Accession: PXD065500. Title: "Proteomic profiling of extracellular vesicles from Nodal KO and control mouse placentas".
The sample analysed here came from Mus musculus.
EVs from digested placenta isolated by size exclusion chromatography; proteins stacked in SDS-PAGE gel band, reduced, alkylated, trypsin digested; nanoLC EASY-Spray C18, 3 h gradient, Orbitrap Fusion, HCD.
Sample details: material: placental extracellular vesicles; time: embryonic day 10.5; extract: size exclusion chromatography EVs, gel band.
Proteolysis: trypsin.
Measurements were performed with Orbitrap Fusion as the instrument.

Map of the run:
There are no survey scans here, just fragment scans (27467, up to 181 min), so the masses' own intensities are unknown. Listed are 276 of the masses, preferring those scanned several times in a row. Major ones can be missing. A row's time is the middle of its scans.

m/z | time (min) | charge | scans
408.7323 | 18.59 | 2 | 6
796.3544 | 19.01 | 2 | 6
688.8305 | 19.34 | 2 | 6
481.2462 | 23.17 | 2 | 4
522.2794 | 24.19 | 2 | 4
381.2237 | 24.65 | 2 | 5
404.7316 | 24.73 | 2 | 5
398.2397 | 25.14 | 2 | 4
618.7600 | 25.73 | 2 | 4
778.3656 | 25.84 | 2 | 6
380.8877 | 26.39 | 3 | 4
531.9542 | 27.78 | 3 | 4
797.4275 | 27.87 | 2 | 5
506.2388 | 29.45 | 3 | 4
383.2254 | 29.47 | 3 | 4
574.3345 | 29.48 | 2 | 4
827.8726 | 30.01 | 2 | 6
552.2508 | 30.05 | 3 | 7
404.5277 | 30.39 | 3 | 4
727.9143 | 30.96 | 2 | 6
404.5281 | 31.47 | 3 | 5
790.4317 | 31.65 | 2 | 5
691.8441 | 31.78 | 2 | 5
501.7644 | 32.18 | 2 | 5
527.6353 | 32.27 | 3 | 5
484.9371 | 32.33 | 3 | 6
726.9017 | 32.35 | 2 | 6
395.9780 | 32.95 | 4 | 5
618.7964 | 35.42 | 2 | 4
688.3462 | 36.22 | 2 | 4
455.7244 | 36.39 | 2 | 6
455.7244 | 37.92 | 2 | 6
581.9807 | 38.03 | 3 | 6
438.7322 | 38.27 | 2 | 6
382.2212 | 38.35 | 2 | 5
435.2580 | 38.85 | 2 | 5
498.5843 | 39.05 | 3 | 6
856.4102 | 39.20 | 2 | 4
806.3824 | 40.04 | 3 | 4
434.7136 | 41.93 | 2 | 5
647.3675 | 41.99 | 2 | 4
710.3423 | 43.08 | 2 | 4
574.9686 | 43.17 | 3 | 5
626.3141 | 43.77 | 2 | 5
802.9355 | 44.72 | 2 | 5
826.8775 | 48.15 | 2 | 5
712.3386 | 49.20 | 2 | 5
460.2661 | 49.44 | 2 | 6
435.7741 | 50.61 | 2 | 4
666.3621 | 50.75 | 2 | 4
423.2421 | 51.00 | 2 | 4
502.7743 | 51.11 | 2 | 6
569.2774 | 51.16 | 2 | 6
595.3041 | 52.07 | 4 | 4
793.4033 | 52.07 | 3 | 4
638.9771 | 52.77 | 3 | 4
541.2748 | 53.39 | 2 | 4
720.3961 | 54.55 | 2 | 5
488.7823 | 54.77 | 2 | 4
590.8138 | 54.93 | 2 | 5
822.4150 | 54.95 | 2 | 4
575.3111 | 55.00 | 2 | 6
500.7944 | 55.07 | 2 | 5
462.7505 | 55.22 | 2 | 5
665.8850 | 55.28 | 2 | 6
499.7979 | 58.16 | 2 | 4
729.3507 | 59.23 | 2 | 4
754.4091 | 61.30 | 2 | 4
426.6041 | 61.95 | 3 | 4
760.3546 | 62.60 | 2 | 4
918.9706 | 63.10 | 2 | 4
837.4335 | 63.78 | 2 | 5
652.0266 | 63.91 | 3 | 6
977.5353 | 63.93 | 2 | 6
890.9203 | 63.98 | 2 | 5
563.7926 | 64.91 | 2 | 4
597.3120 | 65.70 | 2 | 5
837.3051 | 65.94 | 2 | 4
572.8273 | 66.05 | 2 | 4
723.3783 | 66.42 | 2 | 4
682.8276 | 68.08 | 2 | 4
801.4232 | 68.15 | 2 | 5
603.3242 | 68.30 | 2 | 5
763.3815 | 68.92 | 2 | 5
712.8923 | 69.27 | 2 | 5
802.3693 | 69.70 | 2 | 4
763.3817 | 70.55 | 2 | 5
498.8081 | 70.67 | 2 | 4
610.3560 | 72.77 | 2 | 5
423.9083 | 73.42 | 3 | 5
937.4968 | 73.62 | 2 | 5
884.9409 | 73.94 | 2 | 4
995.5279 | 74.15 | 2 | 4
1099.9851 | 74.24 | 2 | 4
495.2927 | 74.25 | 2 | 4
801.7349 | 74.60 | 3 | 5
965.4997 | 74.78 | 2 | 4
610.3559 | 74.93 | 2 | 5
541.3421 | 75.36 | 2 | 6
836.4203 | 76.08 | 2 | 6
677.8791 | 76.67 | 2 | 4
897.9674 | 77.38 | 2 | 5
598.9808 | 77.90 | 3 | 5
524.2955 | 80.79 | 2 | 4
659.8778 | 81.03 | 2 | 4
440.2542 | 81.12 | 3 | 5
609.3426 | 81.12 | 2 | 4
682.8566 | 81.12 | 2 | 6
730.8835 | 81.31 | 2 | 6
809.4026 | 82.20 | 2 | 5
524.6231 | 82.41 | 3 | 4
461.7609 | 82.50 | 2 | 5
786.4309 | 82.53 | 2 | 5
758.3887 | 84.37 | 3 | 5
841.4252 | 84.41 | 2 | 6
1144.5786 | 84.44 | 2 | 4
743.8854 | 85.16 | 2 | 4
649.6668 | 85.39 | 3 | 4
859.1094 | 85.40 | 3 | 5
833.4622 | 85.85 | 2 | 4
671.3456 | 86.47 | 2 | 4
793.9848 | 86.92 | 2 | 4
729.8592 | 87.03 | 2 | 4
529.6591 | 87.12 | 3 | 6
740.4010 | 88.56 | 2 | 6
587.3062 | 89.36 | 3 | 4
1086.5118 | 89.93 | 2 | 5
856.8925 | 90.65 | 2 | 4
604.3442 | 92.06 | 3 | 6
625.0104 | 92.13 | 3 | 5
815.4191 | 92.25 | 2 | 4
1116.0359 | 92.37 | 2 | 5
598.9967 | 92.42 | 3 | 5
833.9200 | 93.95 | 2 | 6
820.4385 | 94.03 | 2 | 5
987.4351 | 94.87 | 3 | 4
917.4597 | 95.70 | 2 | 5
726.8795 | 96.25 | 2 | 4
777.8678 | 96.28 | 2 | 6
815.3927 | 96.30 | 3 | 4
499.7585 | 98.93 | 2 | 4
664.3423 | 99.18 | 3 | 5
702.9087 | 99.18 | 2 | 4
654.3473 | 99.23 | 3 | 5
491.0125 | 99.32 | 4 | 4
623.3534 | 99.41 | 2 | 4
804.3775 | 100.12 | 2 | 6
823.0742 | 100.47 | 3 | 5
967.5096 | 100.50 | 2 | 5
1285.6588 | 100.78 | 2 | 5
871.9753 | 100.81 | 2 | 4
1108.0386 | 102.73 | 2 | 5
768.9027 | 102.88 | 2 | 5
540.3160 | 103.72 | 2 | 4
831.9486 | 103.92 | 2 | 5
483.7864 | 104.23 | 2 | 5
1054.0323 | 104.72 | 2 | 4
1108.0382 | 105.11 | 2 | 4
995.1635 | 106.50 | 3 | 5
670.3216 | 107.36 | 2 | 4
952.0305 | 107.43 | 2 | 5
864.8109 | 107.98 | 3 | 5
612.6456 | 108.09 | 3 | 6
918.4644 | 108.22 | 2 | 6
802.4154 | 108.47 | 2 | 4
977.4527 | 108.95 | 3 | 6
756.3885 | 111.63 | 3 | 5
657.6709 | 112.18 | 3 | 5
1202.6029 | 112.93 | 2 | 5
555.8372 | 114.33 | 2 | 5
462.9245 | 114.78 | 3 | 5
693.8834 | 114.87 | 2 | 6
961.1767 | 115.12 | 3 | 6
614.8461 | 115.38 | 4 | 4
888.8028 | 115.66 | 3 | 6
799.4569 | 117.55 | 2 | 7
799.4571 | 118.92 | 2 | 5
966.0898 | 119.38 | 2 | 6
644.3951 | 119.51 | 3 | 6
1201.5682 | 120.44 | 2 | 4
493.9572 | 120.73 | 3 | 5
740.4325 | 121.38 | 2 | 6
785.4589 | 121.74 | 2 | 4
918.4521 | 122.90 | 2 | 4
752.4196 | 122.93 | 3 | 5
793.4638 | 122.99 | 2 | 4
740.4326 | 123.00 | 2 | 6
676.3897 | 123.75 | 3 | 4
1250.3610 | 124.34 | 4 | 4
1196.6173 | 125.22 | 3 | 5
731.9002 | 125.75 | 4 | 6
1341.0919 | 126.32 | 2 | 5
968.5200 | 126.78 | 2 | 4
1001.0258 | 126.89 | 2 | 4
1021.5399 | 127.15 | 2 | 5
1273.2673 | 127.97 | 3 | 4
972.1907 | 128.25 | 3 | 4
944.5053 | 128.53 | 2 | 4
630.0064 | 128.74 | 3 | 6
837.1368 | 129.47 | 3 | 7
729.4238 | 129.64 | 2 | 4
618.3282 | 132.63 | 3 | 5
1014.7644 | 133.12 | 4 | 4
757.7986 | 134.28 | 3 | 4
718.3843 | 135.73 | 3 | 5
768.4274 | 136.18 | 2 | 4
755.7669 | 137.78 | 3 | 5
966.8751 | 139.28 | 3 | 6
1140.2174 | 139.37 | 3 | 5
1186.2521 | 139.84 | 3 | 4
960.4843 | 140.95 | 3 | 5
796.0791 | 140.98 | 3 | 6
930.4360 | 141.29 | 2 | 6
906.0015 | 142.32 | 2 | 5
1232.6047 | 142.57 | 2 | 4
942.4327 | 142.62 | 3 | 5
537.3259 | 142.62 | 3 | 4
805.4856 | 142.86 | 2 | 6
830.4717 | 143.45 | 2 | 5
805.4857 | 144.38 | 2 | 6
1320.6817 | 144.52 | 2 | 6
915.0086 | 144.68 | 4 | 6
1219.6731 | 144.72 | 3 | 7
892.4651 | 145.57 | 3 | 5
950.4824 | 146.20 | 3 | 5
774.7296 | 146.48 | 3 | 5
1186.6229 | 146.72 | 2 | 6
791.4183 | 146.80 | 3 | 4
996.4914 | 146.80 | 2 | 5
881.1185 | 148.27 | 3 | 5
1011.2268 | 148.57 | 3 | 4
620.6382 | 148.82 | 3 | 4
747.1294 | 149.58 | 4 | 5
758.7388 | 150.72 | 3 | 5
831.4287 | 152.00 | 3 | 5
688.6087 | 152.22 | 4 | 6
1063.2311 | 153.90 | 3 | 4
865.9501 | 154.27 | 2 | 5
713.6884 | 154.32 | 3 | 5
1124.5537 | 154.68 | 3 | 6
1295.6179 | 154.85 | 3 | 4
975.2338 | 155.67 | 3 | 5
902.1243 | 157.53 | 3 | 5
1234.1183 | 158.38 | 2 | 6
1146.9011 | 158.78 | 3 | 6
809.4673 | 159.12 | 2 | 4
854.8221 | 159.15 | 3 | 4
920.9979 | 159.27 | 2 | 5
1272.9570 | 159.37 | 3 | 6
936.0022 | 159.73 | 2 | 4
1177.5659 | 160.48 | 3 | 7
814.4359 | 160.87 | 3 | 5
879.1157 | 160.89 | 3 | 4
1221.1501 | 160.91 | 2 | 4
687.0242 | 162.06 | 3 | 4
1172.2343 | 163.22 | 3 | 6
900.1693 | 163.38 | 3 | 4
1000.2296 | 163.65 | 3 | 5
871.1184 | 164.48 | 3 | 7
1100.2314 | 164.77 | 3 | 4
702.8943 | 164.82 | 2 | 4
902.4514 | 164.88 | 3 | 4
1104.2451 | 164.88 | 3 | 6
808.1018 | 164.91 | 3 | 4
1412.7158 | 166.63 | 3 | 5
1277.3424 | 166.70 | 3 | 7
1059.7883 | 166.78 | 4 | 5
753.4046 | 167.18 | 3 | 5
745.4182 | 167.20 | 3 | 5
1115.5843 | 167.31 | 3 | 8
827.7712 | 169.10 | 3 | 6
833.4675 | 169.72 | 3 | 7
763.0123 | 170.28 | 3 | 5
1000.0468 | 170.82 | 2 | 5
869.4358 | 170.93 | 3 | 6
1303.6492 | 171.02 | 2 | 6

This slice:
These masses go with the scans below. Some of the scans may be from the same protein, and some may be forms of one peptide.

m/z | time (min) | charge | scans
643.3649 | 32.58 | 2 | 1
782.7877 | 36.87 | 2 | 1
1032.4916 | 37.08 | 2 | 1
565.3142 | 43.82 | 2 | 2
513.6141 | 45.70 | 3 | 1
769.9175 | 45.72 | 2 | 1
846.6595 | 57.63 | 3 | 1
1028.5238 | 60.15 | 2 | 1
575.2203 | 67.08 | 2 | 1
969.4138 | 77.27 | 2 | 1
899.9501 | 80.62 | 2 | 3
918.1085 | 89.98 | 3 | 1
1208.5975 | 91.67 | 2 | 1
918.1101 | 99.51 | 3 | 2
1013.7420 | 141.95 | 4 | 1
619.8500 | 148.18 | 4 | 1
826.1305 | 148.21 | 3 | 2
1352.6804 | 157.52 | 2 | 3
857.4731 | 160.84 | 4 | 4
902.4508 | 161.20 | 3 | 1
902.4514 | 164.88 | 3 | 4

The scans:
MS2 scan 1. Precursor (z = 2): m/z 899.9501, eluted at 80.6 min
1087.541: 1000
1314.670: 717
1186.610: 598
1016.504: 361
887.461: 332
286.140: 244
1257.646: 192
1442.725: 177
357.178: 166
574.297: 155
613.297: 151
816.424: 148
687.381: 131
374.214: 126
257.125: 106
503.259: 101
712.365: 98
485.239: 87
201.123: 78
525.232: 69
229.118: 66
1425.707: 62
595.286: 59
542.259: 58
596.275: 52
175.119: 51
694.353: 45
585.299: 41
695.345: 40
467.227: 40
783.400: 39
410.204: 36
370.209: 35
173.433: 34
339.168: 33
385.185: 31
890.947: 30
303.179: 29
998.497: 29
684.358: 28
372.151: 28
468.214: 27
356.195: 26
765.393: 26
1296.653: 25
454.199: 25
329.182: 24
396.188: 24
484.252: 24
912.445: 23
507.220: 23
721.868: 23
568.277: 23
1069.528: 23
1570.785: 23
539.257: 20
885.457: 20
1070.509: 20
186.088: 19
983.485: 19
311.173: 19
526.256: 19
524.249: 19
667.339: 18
Peptide: DLGAQGAVAEAELAEAQR
Chance of being right: 99%
Assignments:
  175.119 y1+
  186.088 int. QG
  201.123 a2+
  229.118 b2+
  257.125 int. GAQ
  286.140 b3+
  303.179 y2+
  329.182 a4+
  339.168 b4-H2O+
  356.195 int. QGAV
  357.178 b4+
  370.209 int. LGAQ
  374.214 y3+
  467.227 b5-H2O+
  468.214 b5-NH3+
  485.239 b5+
  503.259 y4+
  524.249 b6-H2O+
  525.232 b6-NH3+
  542.259 b6+
  574.297 y5+
  585.299 y11-NH3++
  595.286 b7-H2O+
  596.275 b7-NH3+
  613.297 b7+
  687.381 y6+
  694.353 b8-H2O+
  695.345 b8-NH3+
  712.365 b8+
  721.868 y14++
  765.393 b9-H2O+
  783.400 b9+
  816.424 y7+
  887.461 y8+
  890.947 precursor-H2O++
  912.445 b10+
  983.485 b11+
  998.497 y9-H2O+
  1016.504 y9+
  1069.528 y10-H2O+
  1070.509 y10-NH3+
  1087.541 y10+
  1186.610 y11+
  1257.646 y12+
  1296.653 b14+
  1314.670 y13+
  1442.725 y14+
  1570.785 y16+

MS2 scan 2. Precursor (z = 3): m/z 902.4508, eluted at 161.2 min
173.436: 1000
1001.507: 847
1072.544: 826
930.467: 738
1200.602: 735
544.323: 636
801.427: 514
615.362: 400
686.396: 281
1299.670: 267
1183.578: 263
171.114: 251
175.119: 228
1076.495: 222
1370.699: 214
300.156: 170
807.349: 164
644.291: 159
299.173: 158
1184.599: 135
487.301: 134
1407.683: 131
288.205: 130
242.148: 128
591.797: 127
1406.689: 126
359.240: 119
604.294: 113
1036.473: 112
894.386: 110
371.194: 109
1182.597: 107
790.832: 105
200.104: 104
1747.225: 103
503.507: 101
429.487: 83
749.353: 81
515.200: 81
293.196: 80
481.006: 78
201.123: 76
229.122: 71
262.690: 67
Peptide: AVEASN(+0.98)AYSSILQAVQAAEDAAGQALR
Chance of being right: 40%
Other possibilities: another sequence or form - 60%
Assignments:
  171.114 b2+
  175.119 y1+
  200.104 int. QA
  201.123 int. SI
  229.122 int. VE
  242.148 int. LQ
  288.205 y2+
  299.173 int. QAV
  300.156 b3+
  359.240 y3+
  371.194 b4+
  487.301 y4+
  544.323 y5+
  591.797 y12-H2O++
  615.362 y6+
  644.291 b7+
  686.396 y7+
  801.427 y8+
  807.349 b8+
  894.386 b9+
  930.467 y9+
  1001.507 y10+
  1072.544 y11+
  1076.495 b11-H2O+
  1182.597 y12-H2O+
  1183.578 y12-NH3+
  1184.599 y12-NH3+ 13C
  1200.602 y12+
  1299.670 y13+
  1370.699 y14+
  1406.689 b14+
  1407.683 b14+ 13C

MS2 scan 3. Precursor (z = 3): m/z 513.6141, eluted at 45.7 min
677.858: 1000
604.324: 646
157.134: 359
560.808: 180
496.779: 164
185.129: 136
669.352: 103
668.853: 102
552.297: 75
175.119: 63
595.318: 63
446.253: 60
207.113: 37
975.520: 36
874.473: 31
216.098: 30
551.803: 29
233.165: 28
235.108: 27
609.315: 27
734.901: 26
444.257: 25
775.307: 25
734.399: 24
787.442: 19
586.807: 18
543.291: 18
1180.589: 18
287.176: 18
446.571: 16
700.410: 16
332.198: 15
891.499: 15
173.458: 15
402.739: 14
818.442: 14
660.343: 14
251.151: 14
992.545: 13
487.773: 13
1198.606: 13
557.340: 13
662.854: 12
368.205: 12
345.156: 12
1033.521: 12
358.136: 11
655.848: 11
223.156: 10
Peptide: ALFSQTSSSVSLRR
Chance of being right: 99%
Assignments:
  157.134 a2+
  175.119 y1+
  185.129 b2+
  207.113 int. FS-CO
  216.098 int. SQ
  235.108 int. FS
  332.198 b3+
  402.739 y7++
  446.253 y8++
  487.773 y9-H2O++
  496.779 y9++
  551.803 y10-H2O++
  552.297 y10-NH3++
  560.808 y10++
  595.318 y11-H2O++
  604.324 y11++
  668.853 y12-H2O++
  669.352 y12-H2O++ 13C
  677.858 y12++
  700.410 y6-NH3+
  734.399 y13++
  734.901 y13++ 13C
  787.442 y7-NH3+
  874.473 y8-NH3+
  891.499 y8+
  975.520 y9-NH3+
  992.545 y9+

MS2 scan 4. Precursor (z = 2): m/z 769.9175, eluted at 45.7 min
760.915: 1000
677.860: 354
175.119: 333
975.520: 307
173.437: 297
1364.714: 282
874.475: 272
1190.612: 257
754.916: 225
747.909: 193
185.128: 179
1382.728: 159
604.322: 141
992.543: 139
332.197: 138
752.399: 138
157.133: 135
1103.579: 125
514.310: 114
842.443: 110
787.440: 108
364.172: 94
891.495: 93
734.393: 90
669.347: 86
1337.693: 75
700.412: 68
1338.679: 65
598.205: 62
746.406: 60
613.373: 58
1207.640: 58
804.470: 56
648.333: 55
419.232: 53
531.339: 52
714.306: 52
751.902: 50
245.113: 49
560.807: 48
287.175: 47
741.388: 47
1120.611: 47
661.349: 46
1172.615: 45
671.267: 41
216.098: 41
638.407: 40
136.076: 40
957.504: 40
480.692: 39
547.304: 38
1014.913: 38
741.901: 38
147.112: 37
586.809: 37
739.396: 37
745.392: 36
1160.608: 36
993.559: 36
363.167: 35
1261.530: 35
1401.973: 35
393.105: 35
Same neutral mass as scan 3, in a different charge state and at about the same time. The peaks in common include that scan's b3+, y1+, y8+, y9+, y10++, y11++, y12++ and y13++.
Peptide: ALFSQTSSSVSLRR
Chance of being right: 99%
Assignments:
  157.133 a2+
  175.119 y1+
  185.128 b2+
  216.098 int. SQ
  332.197 b3+
  363.167 int. FSQ
  419.232 b4+
  514.310 y4-NH3+
  531.339 y4+
  560.807 y10++
  604.322 y11++
  613.373 y5-NH3+
  648.333 b6+
  669.347 y12-NH3++
  677.860 y12++
  700.412 y6-NH3+
  734.393 y13++
  760.915 precursor-H2O++
  787.440 y7-NH3+
  804.470 y7+
  874.475 y8-NH3+
  891.495 y8+
  975.520 y9-NH3+
  992.543 y9+
  993.559 y9+ 13C
  1103.579 y10-NH3+
  1120.611 y10+
  1190.612 b12-H2O+
  1207.640 y11+
  1337.693 y12-NH3+
  1338.679 y12-NH3+ 13C
  1364.714 b13+

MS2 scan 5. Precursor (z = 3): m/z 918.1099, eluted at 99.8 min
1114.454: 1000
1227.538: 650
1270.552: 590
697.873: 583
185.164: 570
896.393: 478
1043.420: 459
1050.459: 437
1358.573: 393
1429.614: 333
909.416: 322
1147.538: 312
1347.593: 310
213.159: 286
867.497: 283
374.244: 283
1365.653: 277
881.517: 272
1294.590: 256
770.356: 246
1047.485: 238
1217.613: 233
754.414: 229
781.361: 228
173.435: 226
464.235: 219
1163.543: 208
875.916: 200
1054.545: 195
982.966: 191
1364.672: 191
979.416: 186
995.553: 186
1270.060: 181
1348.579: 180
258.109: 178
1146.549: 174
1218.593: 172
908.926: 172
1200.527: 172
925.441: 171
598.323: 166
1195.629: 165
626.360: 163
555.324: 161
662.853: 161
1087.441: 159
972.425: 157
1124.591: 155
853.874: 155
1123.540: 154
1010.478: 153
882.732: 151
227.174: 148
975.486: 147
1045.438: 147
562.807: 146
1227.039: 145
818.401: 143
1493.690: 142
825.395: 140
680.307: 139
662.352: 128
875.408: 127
Peptide: KNQLAAQIQEAQAMLAM(+15.99)DTSETSEK
Chance of being right: 99%
Assignments:
  258.109 int. QE
  464.235 y4+
  555.324 b5+
  562.807 b10++
  598.323 b11++
  626.360 b6+
  662.352 b12++
  662.853 b12++ 13C
  680.307 y6+
  697.873 b13++
  754.414 b7+
  781.361 y7+
  867.497 b8+
  875.408 y24+++
  896.393 y8+
  979.416 y9-CH4SO+
  995.553 b9+
  1043.420 y9+
  1050.459 y10-CH4SO+
  1114.454 y10+
  1124.591 b10+
  1163.543 y11-CH4SO+
  1195.629 b11+
  1227.538 y11+
  1294.590 b24-H2O++
  1358.573 y12+
  1429.614 y13+
  1493.690 y14-CH4SO+

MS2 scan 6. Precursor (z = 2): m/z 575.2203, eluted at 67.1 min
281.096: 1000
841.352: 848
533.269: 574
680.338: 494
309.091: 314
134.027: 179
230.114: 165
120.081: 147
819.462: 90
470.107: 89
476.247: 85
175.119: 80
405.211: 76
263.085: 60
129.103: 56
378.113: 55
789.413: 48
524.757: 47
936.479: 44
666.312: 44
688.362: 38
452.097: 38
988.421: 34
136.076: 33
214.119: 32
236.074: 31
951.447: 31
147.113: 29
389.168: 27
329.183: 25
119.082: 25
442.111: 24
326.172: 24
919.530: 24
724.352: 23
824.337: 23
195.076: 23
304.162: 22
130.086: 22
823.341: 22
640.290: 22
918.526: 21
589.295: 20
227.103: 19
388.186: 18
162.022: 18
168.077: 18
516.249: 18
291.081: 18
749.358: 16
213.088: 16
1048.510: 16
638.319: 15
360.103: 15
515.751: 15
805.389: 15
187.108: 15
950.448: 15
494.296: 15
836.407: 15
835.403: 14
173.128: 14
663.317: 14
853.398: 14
Peptide: C[+58.0055]FC[+58.0055]FGATER
Chance of being right: 90%
Assignments:
  120.081 immonium F
  134.027 a1+
  175.119 y1+
  230.114 y4-NH3++
  281.096 a2+
  291.081 b2-H2O+
  304.162 y2+
  309.091 b2+
  388.186 y3-NH3+
  405.211 y3+
  442.111 a3+
  452.097 b3-H2O+
  470.107 b3+
  476.247 y4+
  533.269 y5+
  663.317 y6-NH3+
  680.338 y6+
  823.341 y7-H2O+
  841.352 y7+
  988.421 y8+

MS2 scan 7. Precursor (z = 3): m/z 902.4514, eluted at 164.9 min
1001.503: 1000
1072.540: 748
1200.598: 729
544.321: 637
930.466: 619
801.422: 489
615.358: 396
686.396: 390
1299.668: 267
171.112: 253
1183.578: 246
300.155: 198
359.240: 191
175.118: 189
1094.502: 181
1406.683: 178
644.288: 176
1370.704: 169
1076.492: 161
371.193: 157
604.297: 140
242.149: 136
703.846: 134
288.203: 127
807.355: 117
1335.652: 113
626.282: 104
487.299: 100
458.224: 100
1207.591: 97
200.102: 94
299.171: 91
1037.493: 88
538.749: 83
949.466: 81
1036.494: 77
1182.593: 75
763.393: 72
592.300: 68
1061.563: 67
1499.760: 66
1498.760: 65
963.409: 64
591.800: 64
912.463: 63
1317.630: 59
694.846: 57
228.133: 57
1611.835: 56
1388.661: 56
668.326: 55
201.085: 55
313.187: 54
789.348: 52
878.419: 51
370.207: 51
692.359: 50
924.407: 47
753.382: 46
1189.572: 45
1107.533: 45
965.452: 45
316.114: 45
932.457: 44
Peptide: AVEASN(+0.98)AYSSILQAVQAAEDAAGQALR
Chance of being right: 95%
Assignments:
  171.112 b2+
  175.118 y1+
  200.102 int. QA
  201.085 int. EA
  228.133 int. VQ
  242.149 int. LQ
  288.203 y2+
  299.171 int. QAV
  300.155 b3+
  313.187 int. LQA
  316.114 int. AED
  359.240 y3+
  370.207 int. AVQA
  371.193 b4+
  458.224 b5+
  487.299 y4+
  544.321 y5+
  591.800 y12-H2O++
  592.300 y12-H2O++ 13C
  615.358 y6+
  626.282 b7-H2O+
  644.288 b7+
  686.396 y7+
  789.348 b8-H2O+
  801.422 y8+
  807.355 b8+
  912.463 y9-H2O+
  930.466 y9+
  963.409 b10-H2O+
  1001.503 y10+
  1072.540 y11+
  1076.492 b11-H2O+
  1094.502 b11+
  1182.593 y12-H2O+
  1183.578 y12-NH3+
  1189.572 b12-H2O+
  1200.598 y12+
  1207.591 b12+
  1299.668 y13+
  1335.652 b13+
  1370.704 y14+
  1388.661 b14-H2O+
  1406.683 b14+
  1498.760 y15+
  1499.760 y15+ 13C
  1611.835 y16+

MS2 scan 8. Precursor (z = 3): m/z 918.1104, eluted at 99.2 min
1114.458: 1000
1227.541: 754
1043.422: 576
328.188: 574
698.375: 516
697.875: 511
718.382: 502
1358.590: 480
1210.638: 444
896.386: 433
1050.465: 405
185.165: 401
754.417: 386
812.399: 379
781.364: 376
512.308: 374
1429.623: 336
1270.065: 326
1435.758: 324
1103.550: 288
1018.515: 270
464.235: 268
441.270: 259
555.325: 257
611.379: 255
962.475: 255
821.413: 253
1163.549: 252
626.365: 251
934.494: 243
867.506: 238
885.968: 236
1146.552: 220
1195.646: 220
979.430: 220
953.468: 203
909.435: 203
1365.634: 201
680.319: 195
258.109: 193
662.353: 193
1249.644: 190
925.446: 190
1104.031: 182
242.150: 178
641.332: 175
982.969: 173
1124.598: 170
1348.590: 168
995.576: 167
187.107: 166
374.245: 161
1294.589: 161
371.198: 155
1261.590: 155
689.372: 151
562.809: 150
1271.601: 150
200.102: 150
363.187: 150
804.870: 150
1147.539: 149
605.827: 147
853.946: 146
The same precursor as scan 5. The peaks in common include that scan's y6+, y7+, y8+, y9+, y10+, y11+, y12+ and y13+.
Peptide: KNQLAAQIQEAQAMLAM(+15.99)DTSETSEK
Chance of being right: 99%
Assignments:
  200.102 int. AQ
  242.150 int. QL
  258.109 int. QE
  363.187 y3+
  371.198 int. IQE
  464.235 y4+
  555.325 b5+
  562.809 b10++
  626.365 b6+
  662.353 b12++
  680.319 y6+
  697.875 b13++
  698.375 b13++ 13C
  754.417 b7+
  781.364 y7+
  867.506 b8+
  896.386 y8+
  979.430 y9-CH4SO+
  995.576 b9+
  1043.422 y9+
  1050.465 y10-CH4SO+
  1114.458 y10+
  1124.598 b10+
  1163.549 y11-CH4SO+
  1195.646 b11+
  1227.541 y11+
  1294.589 b24-H2O++
  1358.590 y12+
  1365.634 y13-CH4SO+
  1429.623 y13+

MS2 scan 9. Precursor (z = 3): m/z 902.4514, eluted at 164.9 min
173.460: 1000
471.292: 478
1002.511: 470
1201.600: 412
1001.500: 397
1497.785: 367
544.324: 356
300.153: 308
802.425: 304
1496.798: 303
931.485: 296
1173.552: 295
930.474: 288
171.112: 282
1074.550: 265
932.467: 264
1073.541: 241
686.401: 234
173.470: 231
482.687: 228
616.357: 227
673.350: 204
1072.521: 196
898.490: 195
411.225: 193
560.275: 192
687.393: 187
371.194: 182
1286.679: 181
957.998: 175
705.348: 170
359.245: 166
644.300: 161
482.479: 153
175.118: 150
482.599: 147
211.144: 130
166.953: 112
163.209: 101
Peptide: AVEASNAYSSILQAVQAAEDAAGQ(+0.98)ALR
Chance of being right: 35%
Other possibilities: another sequence or form - 65%
Assignments:
  171.112 b2+
  175.118 y1+
  300.153 b3+
  359.245 y3+
  371.194 b4+
  616.357 y6+
  687.393 y7+
  802.425 y8+
  898.490 y18-NH3++
  931.485 y9+
  1002.511 y10+
  1073.541 y11+
  1074.550 y11+ 13C
  1201.600 y12+

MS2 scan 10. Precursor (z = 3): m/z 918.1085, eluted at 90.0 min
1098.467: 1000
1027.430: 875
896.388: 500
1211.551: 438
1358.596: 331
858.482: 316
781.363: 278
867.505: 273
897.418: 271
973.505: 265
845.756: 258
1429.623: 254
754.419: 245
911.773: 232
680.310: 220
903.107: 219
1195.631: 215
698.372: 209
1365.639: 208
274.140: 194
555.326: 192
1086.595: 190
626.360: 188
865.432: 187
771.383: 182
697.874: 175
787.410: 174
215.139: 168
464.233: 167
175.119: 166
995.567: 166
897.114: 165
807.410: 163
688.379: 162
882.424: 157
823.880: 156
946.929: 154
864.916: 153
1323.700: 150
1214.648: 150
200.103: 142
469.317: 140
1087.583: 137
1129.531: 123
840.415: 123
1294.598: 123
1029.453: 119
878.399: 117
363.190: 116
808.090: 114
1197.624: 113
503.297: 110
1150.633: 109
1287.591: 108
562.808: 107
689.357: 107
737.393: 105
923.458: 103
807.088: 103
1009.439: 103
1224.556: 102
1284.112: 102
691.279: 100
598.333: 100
Same precursor as scan 5, but 10 min earlier. A modification may sit on another residue here, which would move the fragments between the two sites. Shared peaks include that scan's b11++, b13++, y4+, y6+, y7+, y8+, y12+ and y13+.
Peptide: KNQLAAQIQEAQAM(+15.99)LAMDTSETSEK
Chance of being right: 99%
Assignments:
  200.103 int. AQ
  363.190 y3+
  464.233 y4+
  555.326 b5+
  562.808 b10++
  598.333 b11++
  626.360 b6+
  680.310 y6+
  689.357 b13-NH3++
  697.874 b13++
  698.372 b13++ 13C
  737.393 b7-NH3+
  754.419 b7+
  771.383 b14++
  781.363 y7+
  867.505 b8+
  896.388 y8+
  995.567 b9+
  1027.430 y9+
  1098.467 y10+
  1195.631 b11+
  1211.551 y11+
  1294.598 b24-H2O++
  1323.700 b12+
  1358.596 y12+
  1365.639 y13-CH4SO+
  1429.623 y13+

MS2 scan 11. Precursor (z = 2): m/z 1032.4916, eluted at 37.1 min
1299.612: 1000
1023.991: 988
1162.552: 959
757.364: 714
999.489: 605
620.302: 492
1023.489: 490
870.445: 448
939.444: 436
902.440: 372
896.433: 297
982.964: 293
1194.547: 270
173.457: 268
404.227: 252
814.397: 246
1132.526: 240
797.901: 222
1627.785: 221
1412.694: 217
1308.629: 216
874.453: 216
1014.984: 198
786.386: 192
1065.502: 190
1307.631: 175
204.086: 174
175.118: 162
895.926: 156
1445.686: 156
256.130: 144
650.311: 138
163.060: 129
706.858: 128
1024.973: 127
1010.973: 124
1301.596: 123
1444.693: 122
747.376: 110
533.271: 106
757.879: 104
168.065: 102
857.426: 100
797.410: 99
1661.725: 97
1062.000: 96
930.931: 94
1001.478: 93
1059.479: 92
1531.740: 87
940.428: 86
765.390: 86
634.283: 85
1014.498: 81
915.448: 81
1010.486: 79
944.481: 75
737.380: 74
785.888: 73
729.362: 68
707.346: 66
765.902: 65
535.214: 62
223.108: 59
Peptide: VSSYGGTLHYELHSETQR
Chance of being right: 99%
Assignments:
  175.118 y1+
  256.130 b3-H2O+
  404.227 y3+
  533.271 y4+
  620.302 y5+
  634.283 b7-H2O+
  650.311 y10++
  706.858 y11++
  737.380 a8+
  747.376 b8-H2O+
  757.364 y6+
  765.390 b8+
  785.888 y13++
  814.397 y14++
  870.445 y7+
  874.453 a9+
  895.926 y15++
  896.433 y15++ 13C
  902.440 b9+
  930.931 y16-NH3++
  939.444 y16++
  982.964 y17++
  999.489 y8+
  1023.489 precursor-H2O++
  1023.991 precursor-NH3++
  1065.502 b10+
  1162.552 y9+
  1194.547 b11+
  1299.612 y10+
  1307.631 b12+
  1308.629 b12+ 13C
  1412.694 y11+
  1444.693 b13+
  1445.686 b13+ 13C
  1531.740 b14+
  1627.785 y14+

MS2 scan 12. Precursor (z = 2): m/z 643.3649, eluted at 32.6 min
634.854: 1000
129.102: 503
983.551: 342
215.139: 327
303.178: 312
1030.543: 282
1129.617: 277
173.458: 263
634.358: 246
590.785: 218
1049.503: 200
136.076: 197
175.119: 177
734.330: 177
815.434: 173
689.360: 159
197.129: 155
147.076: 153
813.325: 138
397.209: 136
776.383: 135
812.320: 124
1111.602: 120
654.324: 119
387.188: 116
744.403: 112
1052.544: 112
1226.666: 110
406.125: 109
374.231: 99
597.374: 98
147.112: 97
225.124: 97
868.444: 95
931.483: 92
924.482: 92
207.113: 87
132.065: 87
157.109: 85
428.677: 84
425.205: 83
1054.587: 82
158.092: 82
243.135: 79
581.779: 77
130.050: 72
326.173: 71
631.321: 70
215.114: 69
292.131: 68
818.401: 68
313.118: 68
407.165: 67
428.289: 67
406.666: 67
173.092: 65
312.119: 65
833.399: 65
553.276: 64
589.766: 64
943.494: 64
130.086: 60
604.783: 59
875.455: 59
Peptide: RVVLEVASEAGR
Chance of being right: 99%
Assignments:
  157.109 y1-H2O+
  158.092 y1-NH3+
  175.119 y1+
  215.114 y2-NH3+
  303.178 y3+
  387.188 int. EVAS
  597.374 b5+
  634.358 precursor-H2O++
  634.854 precursor-NH3++
  689.360 y7+
  818.401 y8+
  931.483 y9+
  983.551 b9+
  1030.543 y10+
  1054.587 b10+
  1111.602 b11+
  1129.617 y11+

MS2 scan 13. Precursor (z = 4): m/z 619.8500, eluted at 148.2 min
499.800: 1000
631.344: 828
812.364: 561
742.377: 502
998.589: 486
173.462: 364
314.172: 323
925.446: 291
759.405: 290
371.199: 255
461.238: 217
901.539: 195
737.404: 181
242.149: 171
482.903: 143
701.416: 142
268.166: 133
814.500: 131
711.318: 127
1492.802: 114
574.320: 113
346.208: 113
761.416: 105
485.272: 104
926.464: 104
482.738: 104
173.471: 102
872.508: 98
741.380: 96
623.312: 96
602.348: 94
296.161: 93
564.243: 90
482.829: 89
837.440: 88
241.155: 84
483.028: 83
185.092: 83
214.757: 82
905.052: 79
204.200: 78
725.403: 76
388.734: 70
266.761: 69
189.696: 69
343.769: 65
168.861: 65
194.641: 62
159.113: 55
Peptide: ATLQAASLILGHVSELLQGIDQAK
Chance of being right: 90%
Assignments:
  268.166 b3-H2O+
  346.208 y3+
  371.199 y7-H2O++
  461.238 y4+
  485.272 b5+
  574.320 y5+
  631.344 y6+
  737.404 b15-H2O++
  741.380 y7-H2O+
  742.377 y7-NH3+
  759.405 y7+
  872.508 y8+

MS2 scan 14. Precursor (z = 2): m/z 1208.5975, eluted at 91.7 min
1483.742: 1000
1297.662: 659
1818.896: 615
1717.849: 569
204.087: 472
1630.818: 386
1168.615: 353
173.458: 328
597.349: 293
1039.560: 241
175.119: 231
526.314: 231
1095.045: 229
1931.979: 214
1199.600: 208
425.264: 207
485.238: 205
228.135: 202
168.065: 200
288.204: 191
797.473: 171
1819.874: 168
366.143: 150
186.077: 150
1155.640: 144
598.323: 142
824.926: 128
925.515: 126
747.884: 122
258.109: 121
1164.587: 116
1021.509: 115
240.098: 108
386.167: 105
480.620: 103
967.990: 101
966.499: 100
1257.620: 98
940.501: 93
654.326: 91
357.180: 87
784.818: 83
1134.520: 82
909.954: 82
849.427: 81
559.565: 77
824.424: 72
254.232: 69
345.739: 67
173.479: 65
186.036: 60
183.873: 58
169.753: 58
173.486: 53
Peptide: VQEQLTSFWEENQSLATHIR
Chance of being right: 99%
Assignments:
  175.119 y1+
  228.135 b2+
  240.098 int. QE-H2O
  258.109 int. QE
  288.204 y2+
  357.180 b3+
  386.167 int. QEQ
  425.264 y3+
  485.238 b4+
  526.314 y4+
  597.349 y5+
  598.323 b5+
  797.473 y7+
  909.954 y15++
  925.515 y8+
  966.499 y16++
  1021.509 y17-H2O++
  1039.560 y9+
  1095.045 y18++
  1168.615 y10+
  1199.600 precursor-H2O++
  1297.662 y11+
  1483.742 y12+
  1630.818 y13+
  1717.849 y14+
  1818.896 y15+
  1819.874 b15+
  1931.979 y16+

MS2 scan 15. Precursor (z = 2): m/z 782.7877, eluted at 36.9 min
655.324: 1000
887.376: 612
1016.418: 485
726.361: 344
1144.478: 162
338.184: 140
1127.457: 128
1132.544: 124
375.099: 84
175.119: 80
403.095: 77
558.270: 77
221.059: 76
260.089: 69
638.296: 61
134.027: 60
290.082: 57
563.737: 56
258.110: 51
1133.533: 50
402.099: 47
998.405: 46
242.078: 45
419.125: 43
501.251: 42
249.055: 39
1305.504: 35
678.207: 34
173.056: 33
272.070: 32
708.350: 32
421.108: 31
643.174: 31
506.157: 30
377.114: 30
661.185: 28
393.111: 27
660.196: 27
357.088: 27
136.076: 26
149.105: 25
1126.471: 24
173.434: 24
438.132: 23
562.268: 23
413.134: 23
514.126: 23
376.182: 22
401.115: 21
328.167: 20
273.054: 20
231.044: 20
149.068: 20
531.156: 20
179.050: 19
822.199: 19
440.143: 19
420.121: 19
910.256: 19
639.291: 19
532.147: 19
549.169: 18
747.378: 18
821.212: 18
Peptide: GDSC[+58.0055]QEC[+58.0055]APGYYR
Chance of being right: 90%
Assignments:
  136.076 immonium Y
  173.056 b2+
  175.119 y1+
  221.059 int. SC[+58.0055]-CO
  231.044 int. SC[+58.0055]-H2O
  242.078 b3-H2O+
  249.055 int. SC[+58.0055]
  258.110 int. QE
  260.089 b3+
  290.082 int. C[+58.0055]Q
  338.184 y2+
  377.114 int. SC[+58.0055]Q
  393.111 a4+
  401.115 int. C[+58.0055]QE-H2O
  403.095 b4-H2O+
  419.125 int. C[+58.0055]QE
  420.121 int. C[+58.0055]QE 13C
  421.108 b4+
  501.251 y3+
  506.157 int. SC[+58.0055]QE
  531.156 b5-H2O+
  549.169 b5+
  558.270 y4+
  563.737 y9-H2O++
  638.296 y5-NH3+
  639.291 y5-NH3+ 13C
  655.324 y5+
  660.196 b6-H2O+
  661.185 b6-NH3+
  678.207 b6+
  726.361 y6+
  821.212 b7-H2O+
  822.199 b7-NH3+
  887.376 y7+
  910.256 b8+
  998.405 y8-H2O+
  1016.418 y8+
  1126.471 y9-H2O+
  1127.457 y9-NH3+
  1144.478 y9+
  1305.504 y10+

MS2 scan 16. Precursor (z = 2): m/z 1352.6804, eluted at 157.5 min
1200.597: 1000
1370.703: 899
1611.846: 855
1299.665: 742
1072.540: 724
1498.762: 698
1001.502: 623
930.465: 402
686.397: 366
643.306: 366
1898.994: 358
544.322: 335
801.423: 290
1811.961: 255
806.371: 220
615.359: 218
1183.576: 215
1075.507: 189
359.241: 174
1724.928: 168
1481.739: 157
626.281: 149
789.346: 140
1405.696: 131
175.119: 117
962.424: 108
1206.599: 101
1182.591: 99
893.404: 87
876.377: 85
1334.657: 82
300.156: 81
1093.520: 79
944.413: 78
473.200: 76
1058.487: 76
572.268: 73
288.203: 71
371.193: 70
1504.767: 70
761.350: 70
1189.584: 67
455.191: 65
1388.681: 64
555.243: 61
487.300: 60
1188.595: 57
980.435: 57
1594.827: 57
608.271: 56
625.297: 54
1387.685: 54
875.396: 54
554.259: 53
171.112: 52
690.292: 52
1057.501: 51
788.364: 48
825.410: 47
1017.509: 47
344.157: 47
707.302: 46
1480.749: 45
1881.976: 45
Against scan 7, this peptide measures about 0.99 Da lighter. Shared peaks include that scan's y9+, y10+, y11+, y12+, y13+, y14+, y15+ and y16+. Moved by the same mass: scan 7's b7+ to 643.306, b8+ to 806.371, b11+ to 1093.520, b12+ to 1206.599, b13+ to 1334.657.
Peptide: AVEASNAYSSILQAVQAAEDAAGQALR
Chance of being right: 99%
Assignments:
  171.112 b2+
  175.119 y1+
  288.203 y2+
  300.156 b3+
  344.157 int. ASNA
  359.241 y3+
  371.193 b4+
  487.300 y4+
  544.322 y5+
  554.259 b6-H2O+
  555.243 b6-NH3+
  572.268 b6+
  615.359 y6+
  625.297 b7-H2O+
  626.281 b7-NH3+
  643.306 b7+
  686.397 y7+
  788.364 b8-H2O+
  789.346 b8-NH3+
  801.423 y8+
  806.371 b8+
  875.396 b9-H2O+
  876.377 b9-NH3+
  893.404 b9+
  930.465 y9+
  962.424 b10-H2O+
  980.435 b10+
  1001.502 y10+
  1072.540 y11+
  1075.507 b11-H2O+
  1093.520 b11+
  1182.591 y12-H2O+
  1183.576 y12-NH3+
  1188.595 b12-H2O+
  1189.584 b12-NH3+
  1200.597 y12+
  1206.599 b12+
  1299.665 y13+
  1334.657 b13+
  1370.703 y14+
  1387.685 b14-H2O+
  1388.681 b14-NH3+
  1405.696 b14+
  1480.749 y15-H2O+
  1481.739 y15-NH3+
  1498.762 y15+
  1504.767 b15+
  1594.827 y16-NH3+
  1611.846 y16+
  1724.928 y17+
  1811.961 y18+
  1881.976 y19-NH3+
  1898.994 y19+

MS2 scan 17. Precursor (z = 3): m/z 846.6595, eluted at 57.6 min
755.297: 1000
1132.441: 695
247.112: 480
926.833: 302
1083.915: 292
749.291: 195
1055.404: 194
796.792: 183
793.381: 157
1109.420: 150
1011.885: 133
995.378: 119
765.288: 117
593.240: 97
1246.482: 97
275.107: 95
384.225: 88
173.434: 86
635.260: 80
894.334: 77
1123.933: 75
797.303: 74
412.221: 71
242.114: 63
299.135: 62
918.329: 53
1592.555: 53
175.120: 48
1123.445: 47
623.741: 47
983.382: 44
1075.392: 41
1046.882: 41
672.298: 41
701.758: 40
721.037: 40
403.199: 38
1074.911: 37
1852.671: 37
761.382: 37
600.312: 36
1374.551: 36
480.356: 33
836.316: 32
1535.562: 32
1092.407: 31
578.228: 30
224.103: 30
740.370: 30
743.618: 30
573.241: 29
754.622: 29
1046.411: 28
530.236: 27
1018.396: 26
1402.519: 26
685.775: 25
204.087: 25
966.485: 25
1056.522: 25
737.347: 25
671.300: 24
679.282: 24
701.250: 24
Peptide: C[+58.0055]LPGSGIC[+58.0055]VGC[+58.0055]QHNTEGDQC[+58.0055]ER
Chance of being right: 90%
Assignments:
  175.120 y1+
  224.103 int. PGS-H2O
  242.114 int. PGS
  247.112 a2+
  275.107 b2+
  299.135 int. PGSG
  412.221 int. PGSGI
  573.241 b6+
  593.240 y4+
  623.741 y10++
  755.297 y20+++
  765.288 y6+
  796.792 y13++
  797.303 y13++ 13C
  894.334 y7+
  918.329 y15-NH3++
  926.833 y15++
  983.382 y16++
  995.378 y8+
  1011.885 y17++
  1046.882 y18-NH3++
  1055.404 y18++
  1074.911 y19-H2O++
  1075.392 y19-NH3++
  1083.915 y19++
  1092.407 y9-NH3+
  1109.420 y9+
  1123.445 y20-H2O++
  1123.933 y20-NH3++
  1132.441 y20++
  1246.482 y10+
  1374.551 y11+
  1535.562 y12+
  1852.671 y15+

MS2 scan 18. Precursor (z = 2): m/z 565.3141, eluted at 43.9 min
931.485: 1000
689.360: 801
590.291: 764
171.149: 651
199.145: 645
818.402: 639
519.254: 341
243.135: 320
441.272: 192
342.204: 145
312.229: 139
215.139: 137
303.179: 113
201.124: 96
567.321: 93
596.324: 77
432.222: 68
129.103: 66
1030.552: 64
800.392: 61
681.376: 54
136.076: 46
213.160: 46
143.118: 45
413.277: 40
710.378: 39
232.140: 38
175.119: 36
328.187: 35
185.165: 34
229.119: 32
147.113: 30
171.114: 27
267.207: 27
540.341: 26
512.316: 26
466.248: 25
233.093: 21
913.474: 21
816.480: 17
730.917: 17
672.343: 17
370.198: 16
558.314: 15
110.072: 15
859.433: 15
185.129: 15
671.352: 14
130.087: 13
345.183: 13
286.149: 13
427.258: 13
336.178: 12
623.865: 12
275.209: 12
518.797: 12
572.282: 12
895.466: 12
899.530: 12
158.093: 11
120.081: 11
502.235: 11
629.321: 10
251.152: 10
Against scan 12, this peptide measures about 156.10 Da lighter. Recurring here: that scan's y1+, y3+, y7+, y8+, y9+ and y10+. Moved by the same mass: scan 12's b5+ to 441.272 (b4+ here).
Peptide: VVLEVASEAGR
Chance of being right: 99%
Assignments:
  143.118 int. VA-CO
  158.093 y1-NH3+
  171.114 int. VA
  171.149 a2+
  175.119 y1+
  185.165 int. VL-CO
  199.145 b2+
  201.124 int. EV-CO
  213.160 int. VL
  215.139 int. LE-CO
  229.119 int. EV
  232.140 y2+
  243.135 int. LE
  286.149 y3-NH3+
  303.179 y3+
  312.229 b3+
  336.178 y7-H2O++
  342.204 int. VLE
  345.183 y7++
  413.277 a4+
  432.222 y4+
  441.272 b4+
  466.248 y9++
  519.254 y5+
  540.341 b5+
  572.282 y6-H2O+
  590.291 y6+
  671.352 y7-H2O+
  689.360 y7+
  800.392 y8-H2O+
  818.402 y8+
  913.474 y9-H2O+
  931.485 y9+
  1030.552 y10+

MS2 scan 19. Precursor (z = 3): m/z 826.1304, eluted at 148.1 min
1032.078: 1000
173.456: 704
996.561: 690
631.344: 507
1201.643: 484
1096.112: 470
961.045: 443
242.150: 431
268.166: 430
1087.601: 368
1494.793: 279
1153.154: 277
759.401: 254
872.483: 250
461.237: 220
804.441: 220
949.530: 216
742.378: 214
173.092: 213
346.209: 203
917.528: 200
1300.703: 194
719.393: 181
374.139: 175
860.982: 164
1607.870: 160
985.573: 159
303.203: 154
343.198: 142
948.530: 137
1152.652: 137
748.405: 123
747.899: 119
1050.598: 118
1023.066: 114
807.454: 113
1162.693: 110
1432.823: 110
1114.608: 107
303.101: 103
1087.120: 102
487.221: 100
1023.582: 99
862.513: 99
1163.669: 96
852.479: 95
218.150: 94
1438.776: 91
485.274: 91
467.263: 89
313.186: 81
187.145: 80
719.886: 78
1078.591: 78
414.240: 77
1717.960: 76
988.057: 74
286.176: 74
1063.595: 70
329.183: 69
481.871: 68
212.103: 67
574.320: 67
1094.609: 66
The same neutral mass as scan 13, in a different charge state and at about the same time. Shared peaks include that scan's b5+, y3+, y4+, y5+, y6+ and y7+.
Peptide: ATLQAASLILGHVSELLQGIDQAK
Chance of being right: 99%
Assignments:
  173.092 b2+
  218.150 y2+
  242.150 int. LQ
  268.166 b3-H2O+
  286.176 b3+
  313.186 int. LQA
  329.183 y3-NH3+
  343.198 int. TLQ
  346.209 y3+
  414.240 b4+
  461.237 y4+
  467.263 b5-H2O+
  485.274 b5+
  574.320 y5+
  631.344 y6+
  719.393 y13++
  719.886 y13++ 13C
  742.378 y7-NH3+
  747.899 y14++
  748.405 y14++ 13C
  759.401 y7+
  804.441 y15++
  852.479 b9-NH3+
  860.982 y16++
  872.483 y8+
  917.528 y17++
  961.045 y18++
  985.573 y9+
  988.057 y19-NH3++
  996.561 y19++
  1023.066 y20-H2O++
  1023.582 y20-H2O++ 13C
  1032.078 y20++
  1087.601 y21-NH3++
  1096.112 y21++
  1114.608 y10+
  1152.652 y22++
  1153.154 y22++ 13C
  1201.643 y11+
  1300.703 y12+
  1494.793 y14+
  1607.870 y15+

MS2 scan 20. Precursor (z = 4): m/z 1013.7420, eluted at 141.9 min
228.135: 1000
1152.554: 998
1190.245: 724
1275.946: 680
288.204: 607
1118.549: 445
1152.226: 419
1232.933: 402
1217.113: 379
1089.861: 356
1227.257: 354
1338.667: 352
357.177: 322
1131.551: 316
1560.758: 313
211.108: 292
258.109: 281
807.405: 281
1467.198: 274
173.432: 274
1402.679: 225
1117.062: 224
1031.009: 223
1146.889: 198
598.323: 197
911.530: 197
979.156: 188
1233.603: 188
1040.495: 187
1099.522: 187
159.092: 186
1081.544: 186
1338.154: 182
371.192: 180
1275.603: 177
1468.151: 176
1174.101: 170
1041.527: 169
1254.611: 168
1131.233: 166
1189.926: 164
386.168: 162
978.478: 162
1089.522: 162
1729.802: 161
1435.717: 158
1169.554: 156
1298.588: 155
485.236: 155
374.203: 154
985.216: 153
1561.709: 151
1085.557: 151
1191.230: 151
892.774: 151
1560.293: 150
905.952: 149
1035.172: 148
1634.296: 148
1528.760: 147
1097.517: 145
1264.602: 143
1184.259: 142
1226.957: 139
Relative to scan 14, the neutral mass is about 1635.76 Da heavier. Recurring here: that scan's b2+, b3+, b4+, b5+ and y2+.
Peptide: VQEQLTSFWEENQSLATHIRDQLAQYESGLM(+15.99)DLR
Chance of being right: 99%
Assignments:
  159.092 immonium W
  211.108 b2-NH3+
  228.135 b2+
  258.109 int. QE
  288.204 y2+
  357.177 b3+
  371.192 int. EQL
  386.168 int. QEQ
  485.236 b4+
  598.323 b5+
  807.405 y7+
  905.952 y15++
  978.478 y25+++
  1031.009 y17++
  1040.495 y26+++
  1081.544 y18++
  1089.522 y27+++
  1089.861 y27+++ 13C
  1099.522 y9+
  1117.062 y19++
  1118.549 y28+++
  1152.226 y29+++
  1152.554 y29+++ 13C
  1189.926 y30+++
  1217.113 y21++
  1275.603 y32+++
  1275.946 y32+++ 13C
  1298.588 y11+
  1338.154 y23++
  1338.667 y23++ 13C
  1402.679 y24++
  1467.198 y25++
  1560.293 y26++

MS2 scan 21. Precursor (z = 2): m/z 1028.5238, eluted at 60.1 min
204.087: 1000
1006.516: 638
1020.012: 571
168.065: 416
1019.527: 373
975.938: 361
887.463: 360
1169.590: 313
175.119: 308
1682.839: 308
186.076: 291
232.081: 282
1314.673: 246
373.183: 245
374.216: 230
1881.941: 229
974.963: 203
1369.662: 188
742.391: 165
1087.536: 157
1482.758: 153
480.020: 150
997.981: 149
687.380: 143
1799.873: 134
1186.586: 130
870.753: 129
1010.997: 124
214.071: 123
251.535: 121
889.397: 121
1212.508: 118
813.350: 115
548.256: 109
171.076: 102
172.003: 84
Against scan 1, this peptide measures about 257.15 Da heavier. Shared peaks include scan 1's y1+, y3+, y6+, y8+, y10+, y11+ and y13+. Moved by the same mass: that scan's b5+ to 742.391 (b7+ here), b10+ to 1169.590 (b12+ here).
Peptide: TRDLGAQGAVAEAELAEAQR
Chance of being right: 90%
Assignments:
  175.119 y1+
  373.183 b3+
  374.216 y3+
  687.380 y6+
  742.391 b7+
  887.463 y8+
  1019.527 precursor-H2O++
  1020.012 precursor-NH3++
  1087.536 y10+
  1169.590 b12+
  1186.586 y11+
  1314.673 y13+
  1369.662 b14+
  1482.758 b15+
  1682.839 b17+
  1881.941 b19+

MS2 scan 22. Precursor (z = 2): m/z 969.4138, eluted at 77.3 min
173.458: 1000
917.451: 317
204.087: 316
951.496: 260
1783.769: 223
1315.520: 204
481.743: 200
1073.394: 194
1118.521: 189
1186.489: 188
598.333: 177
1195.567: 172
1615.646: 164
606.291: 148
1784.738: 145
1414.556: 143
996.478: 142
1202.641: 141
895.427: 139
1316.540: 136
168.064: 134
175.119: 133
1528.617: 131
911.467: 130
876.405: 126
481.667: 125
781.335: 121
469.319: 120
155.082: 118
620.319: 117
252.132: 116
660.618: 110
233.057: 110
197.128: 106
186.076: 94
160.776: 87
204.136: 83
Peptide: GPPASNVELC[+58.0055]MC[+58.0055]PANYR
Chance of being right: 90%
Assignments:
  155.082 b2+
  175.119 y1+
  252.132 b3+
  606.291 b7-NH3+
  620.319 y5+
  781.335 y6+
  1073.394 y8+
  1186.489 y9+
  1315.520 y10+
  1316.540 y10+ 13C
  1414.556 y11+
  1528.617 y12+
  1615.646 y13+
  1783.769 y15+

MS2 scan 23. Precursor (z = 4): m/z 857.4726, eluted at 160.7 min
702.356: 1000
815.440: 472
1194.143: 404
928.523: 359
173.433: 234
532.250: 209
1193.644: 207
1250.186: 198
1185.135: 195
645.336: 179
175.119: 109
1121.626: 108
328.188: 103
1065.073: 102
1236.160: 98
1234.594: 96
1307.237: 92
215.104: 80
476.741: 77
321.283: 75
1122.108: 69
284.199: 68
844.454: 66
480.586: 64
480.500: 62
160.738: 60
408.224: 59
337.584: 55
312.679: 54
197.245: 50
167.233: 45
Peptide: VDLVEAAEAHAQKLNQLAINLSGIILGINQDR
Chance of being right: 90%
Assignments:
  175.119 y1+
  215.104 b2+
  284.199 int. GII
  328.188 b3+
  408.224 y7++
  532.250 y4+
  645.336 y5+
  702.356 y6+
  815.440 y7+
  928.523 y8+
  1065.073 b20++
  1121.626 b21++
  1185.135 b23-NH3++
  1193.644 b23++
  1194.143 b23++ 13C
  1250.186 b24++

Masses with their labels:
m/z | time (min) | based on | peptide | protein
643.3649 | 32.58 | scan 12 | RVVLEVASEAGR | Lama5
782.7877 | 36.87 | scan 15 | GDSC[+58.0055]QEC[+58.0055]APGYYR | Lama5
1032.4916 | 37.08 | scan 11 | VSSYGGTLHYELHSETQR | Lama5
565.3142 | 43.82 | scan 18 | VVLEVASEAGR | Lama5
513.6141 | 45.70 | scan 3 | ALFSQTSSSVSLRR | Lama5
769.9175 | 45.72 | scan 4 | ALFSQTSSSVSLRR | Lama5
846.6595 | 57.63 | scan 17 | C[+58.0055]LPGSGIC[+58.0055]VGC[+58.0055]QHNTEGDQC[+58.0055]ER | Lama5
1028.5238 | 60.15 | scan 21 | TRDLGAQGAVAEAELAEAQR | Lama5
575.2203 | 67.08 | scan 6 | C[+58.0055]FC[+58.0055]FGATER | Lama5
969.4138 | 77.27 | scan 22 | GPPASNVELC[+58.0055]MC[+58.0055]PANYR | Lama5
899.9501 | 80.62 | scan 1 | DLGAQGAVAEAELAEAQR | Lama5
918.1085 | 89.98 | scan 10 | KNQLAAQIQEAQAM(+15.99)LAMDTSETSEK | Lama5
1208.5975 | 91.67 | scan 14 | VQEQLTSFWEENQSLATHIR | Lama5
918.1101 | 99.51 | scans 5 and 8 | KNQLAAQIQEAQAMLAM(+15.99)DTSETSEK | Lama5
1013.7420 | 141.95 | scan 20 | VQEQLTSFWEENQSLATHIRDQLAQYESGLM(+15.99)DLR | Lama5
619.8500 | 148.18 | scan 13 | ATLQAASLILGHVSELLQGIDQAK | Lama5
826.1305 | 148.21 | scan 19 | ATLQAASLILGHVSELLQGIDQAK | Lama5
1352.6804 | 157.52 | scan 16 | AVEASNAYSSILQAVQAAEDAAGQALR | Lama5
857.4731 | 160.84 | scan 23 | VDLVEAAEAHAQKLNQLAINLSGIILGINQDR | Lama5
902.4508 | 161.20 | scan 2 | AVEASN(+0.98)AYSSILQAVQAAEDAAGQALR (only a guess) | Lama5, if the peptide is right
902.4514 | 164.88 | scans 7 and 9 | AVEASN(+0.98)AYSSILQAVQAAEDAAGQALR | Lama5

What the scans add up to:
- Scans 1, 3, 4, 5, 6, 7, 8, 10, 11, 12, 13, 14, 15, 16, 17, 18, 19, 20, 21, 22 and 23: 16 peptides of Laminin subunit alpha-5 (Lama5, Q61001). These scans cover residues 1633-1641, 1706-1723, 1798-1852, 1874-1895, 2330-2349, 2354-2387, 2430-2453, 2484-2515, 2520-2546 and 2606-2630 of its 3718 residues. Scans 2 and 9 may belong here too.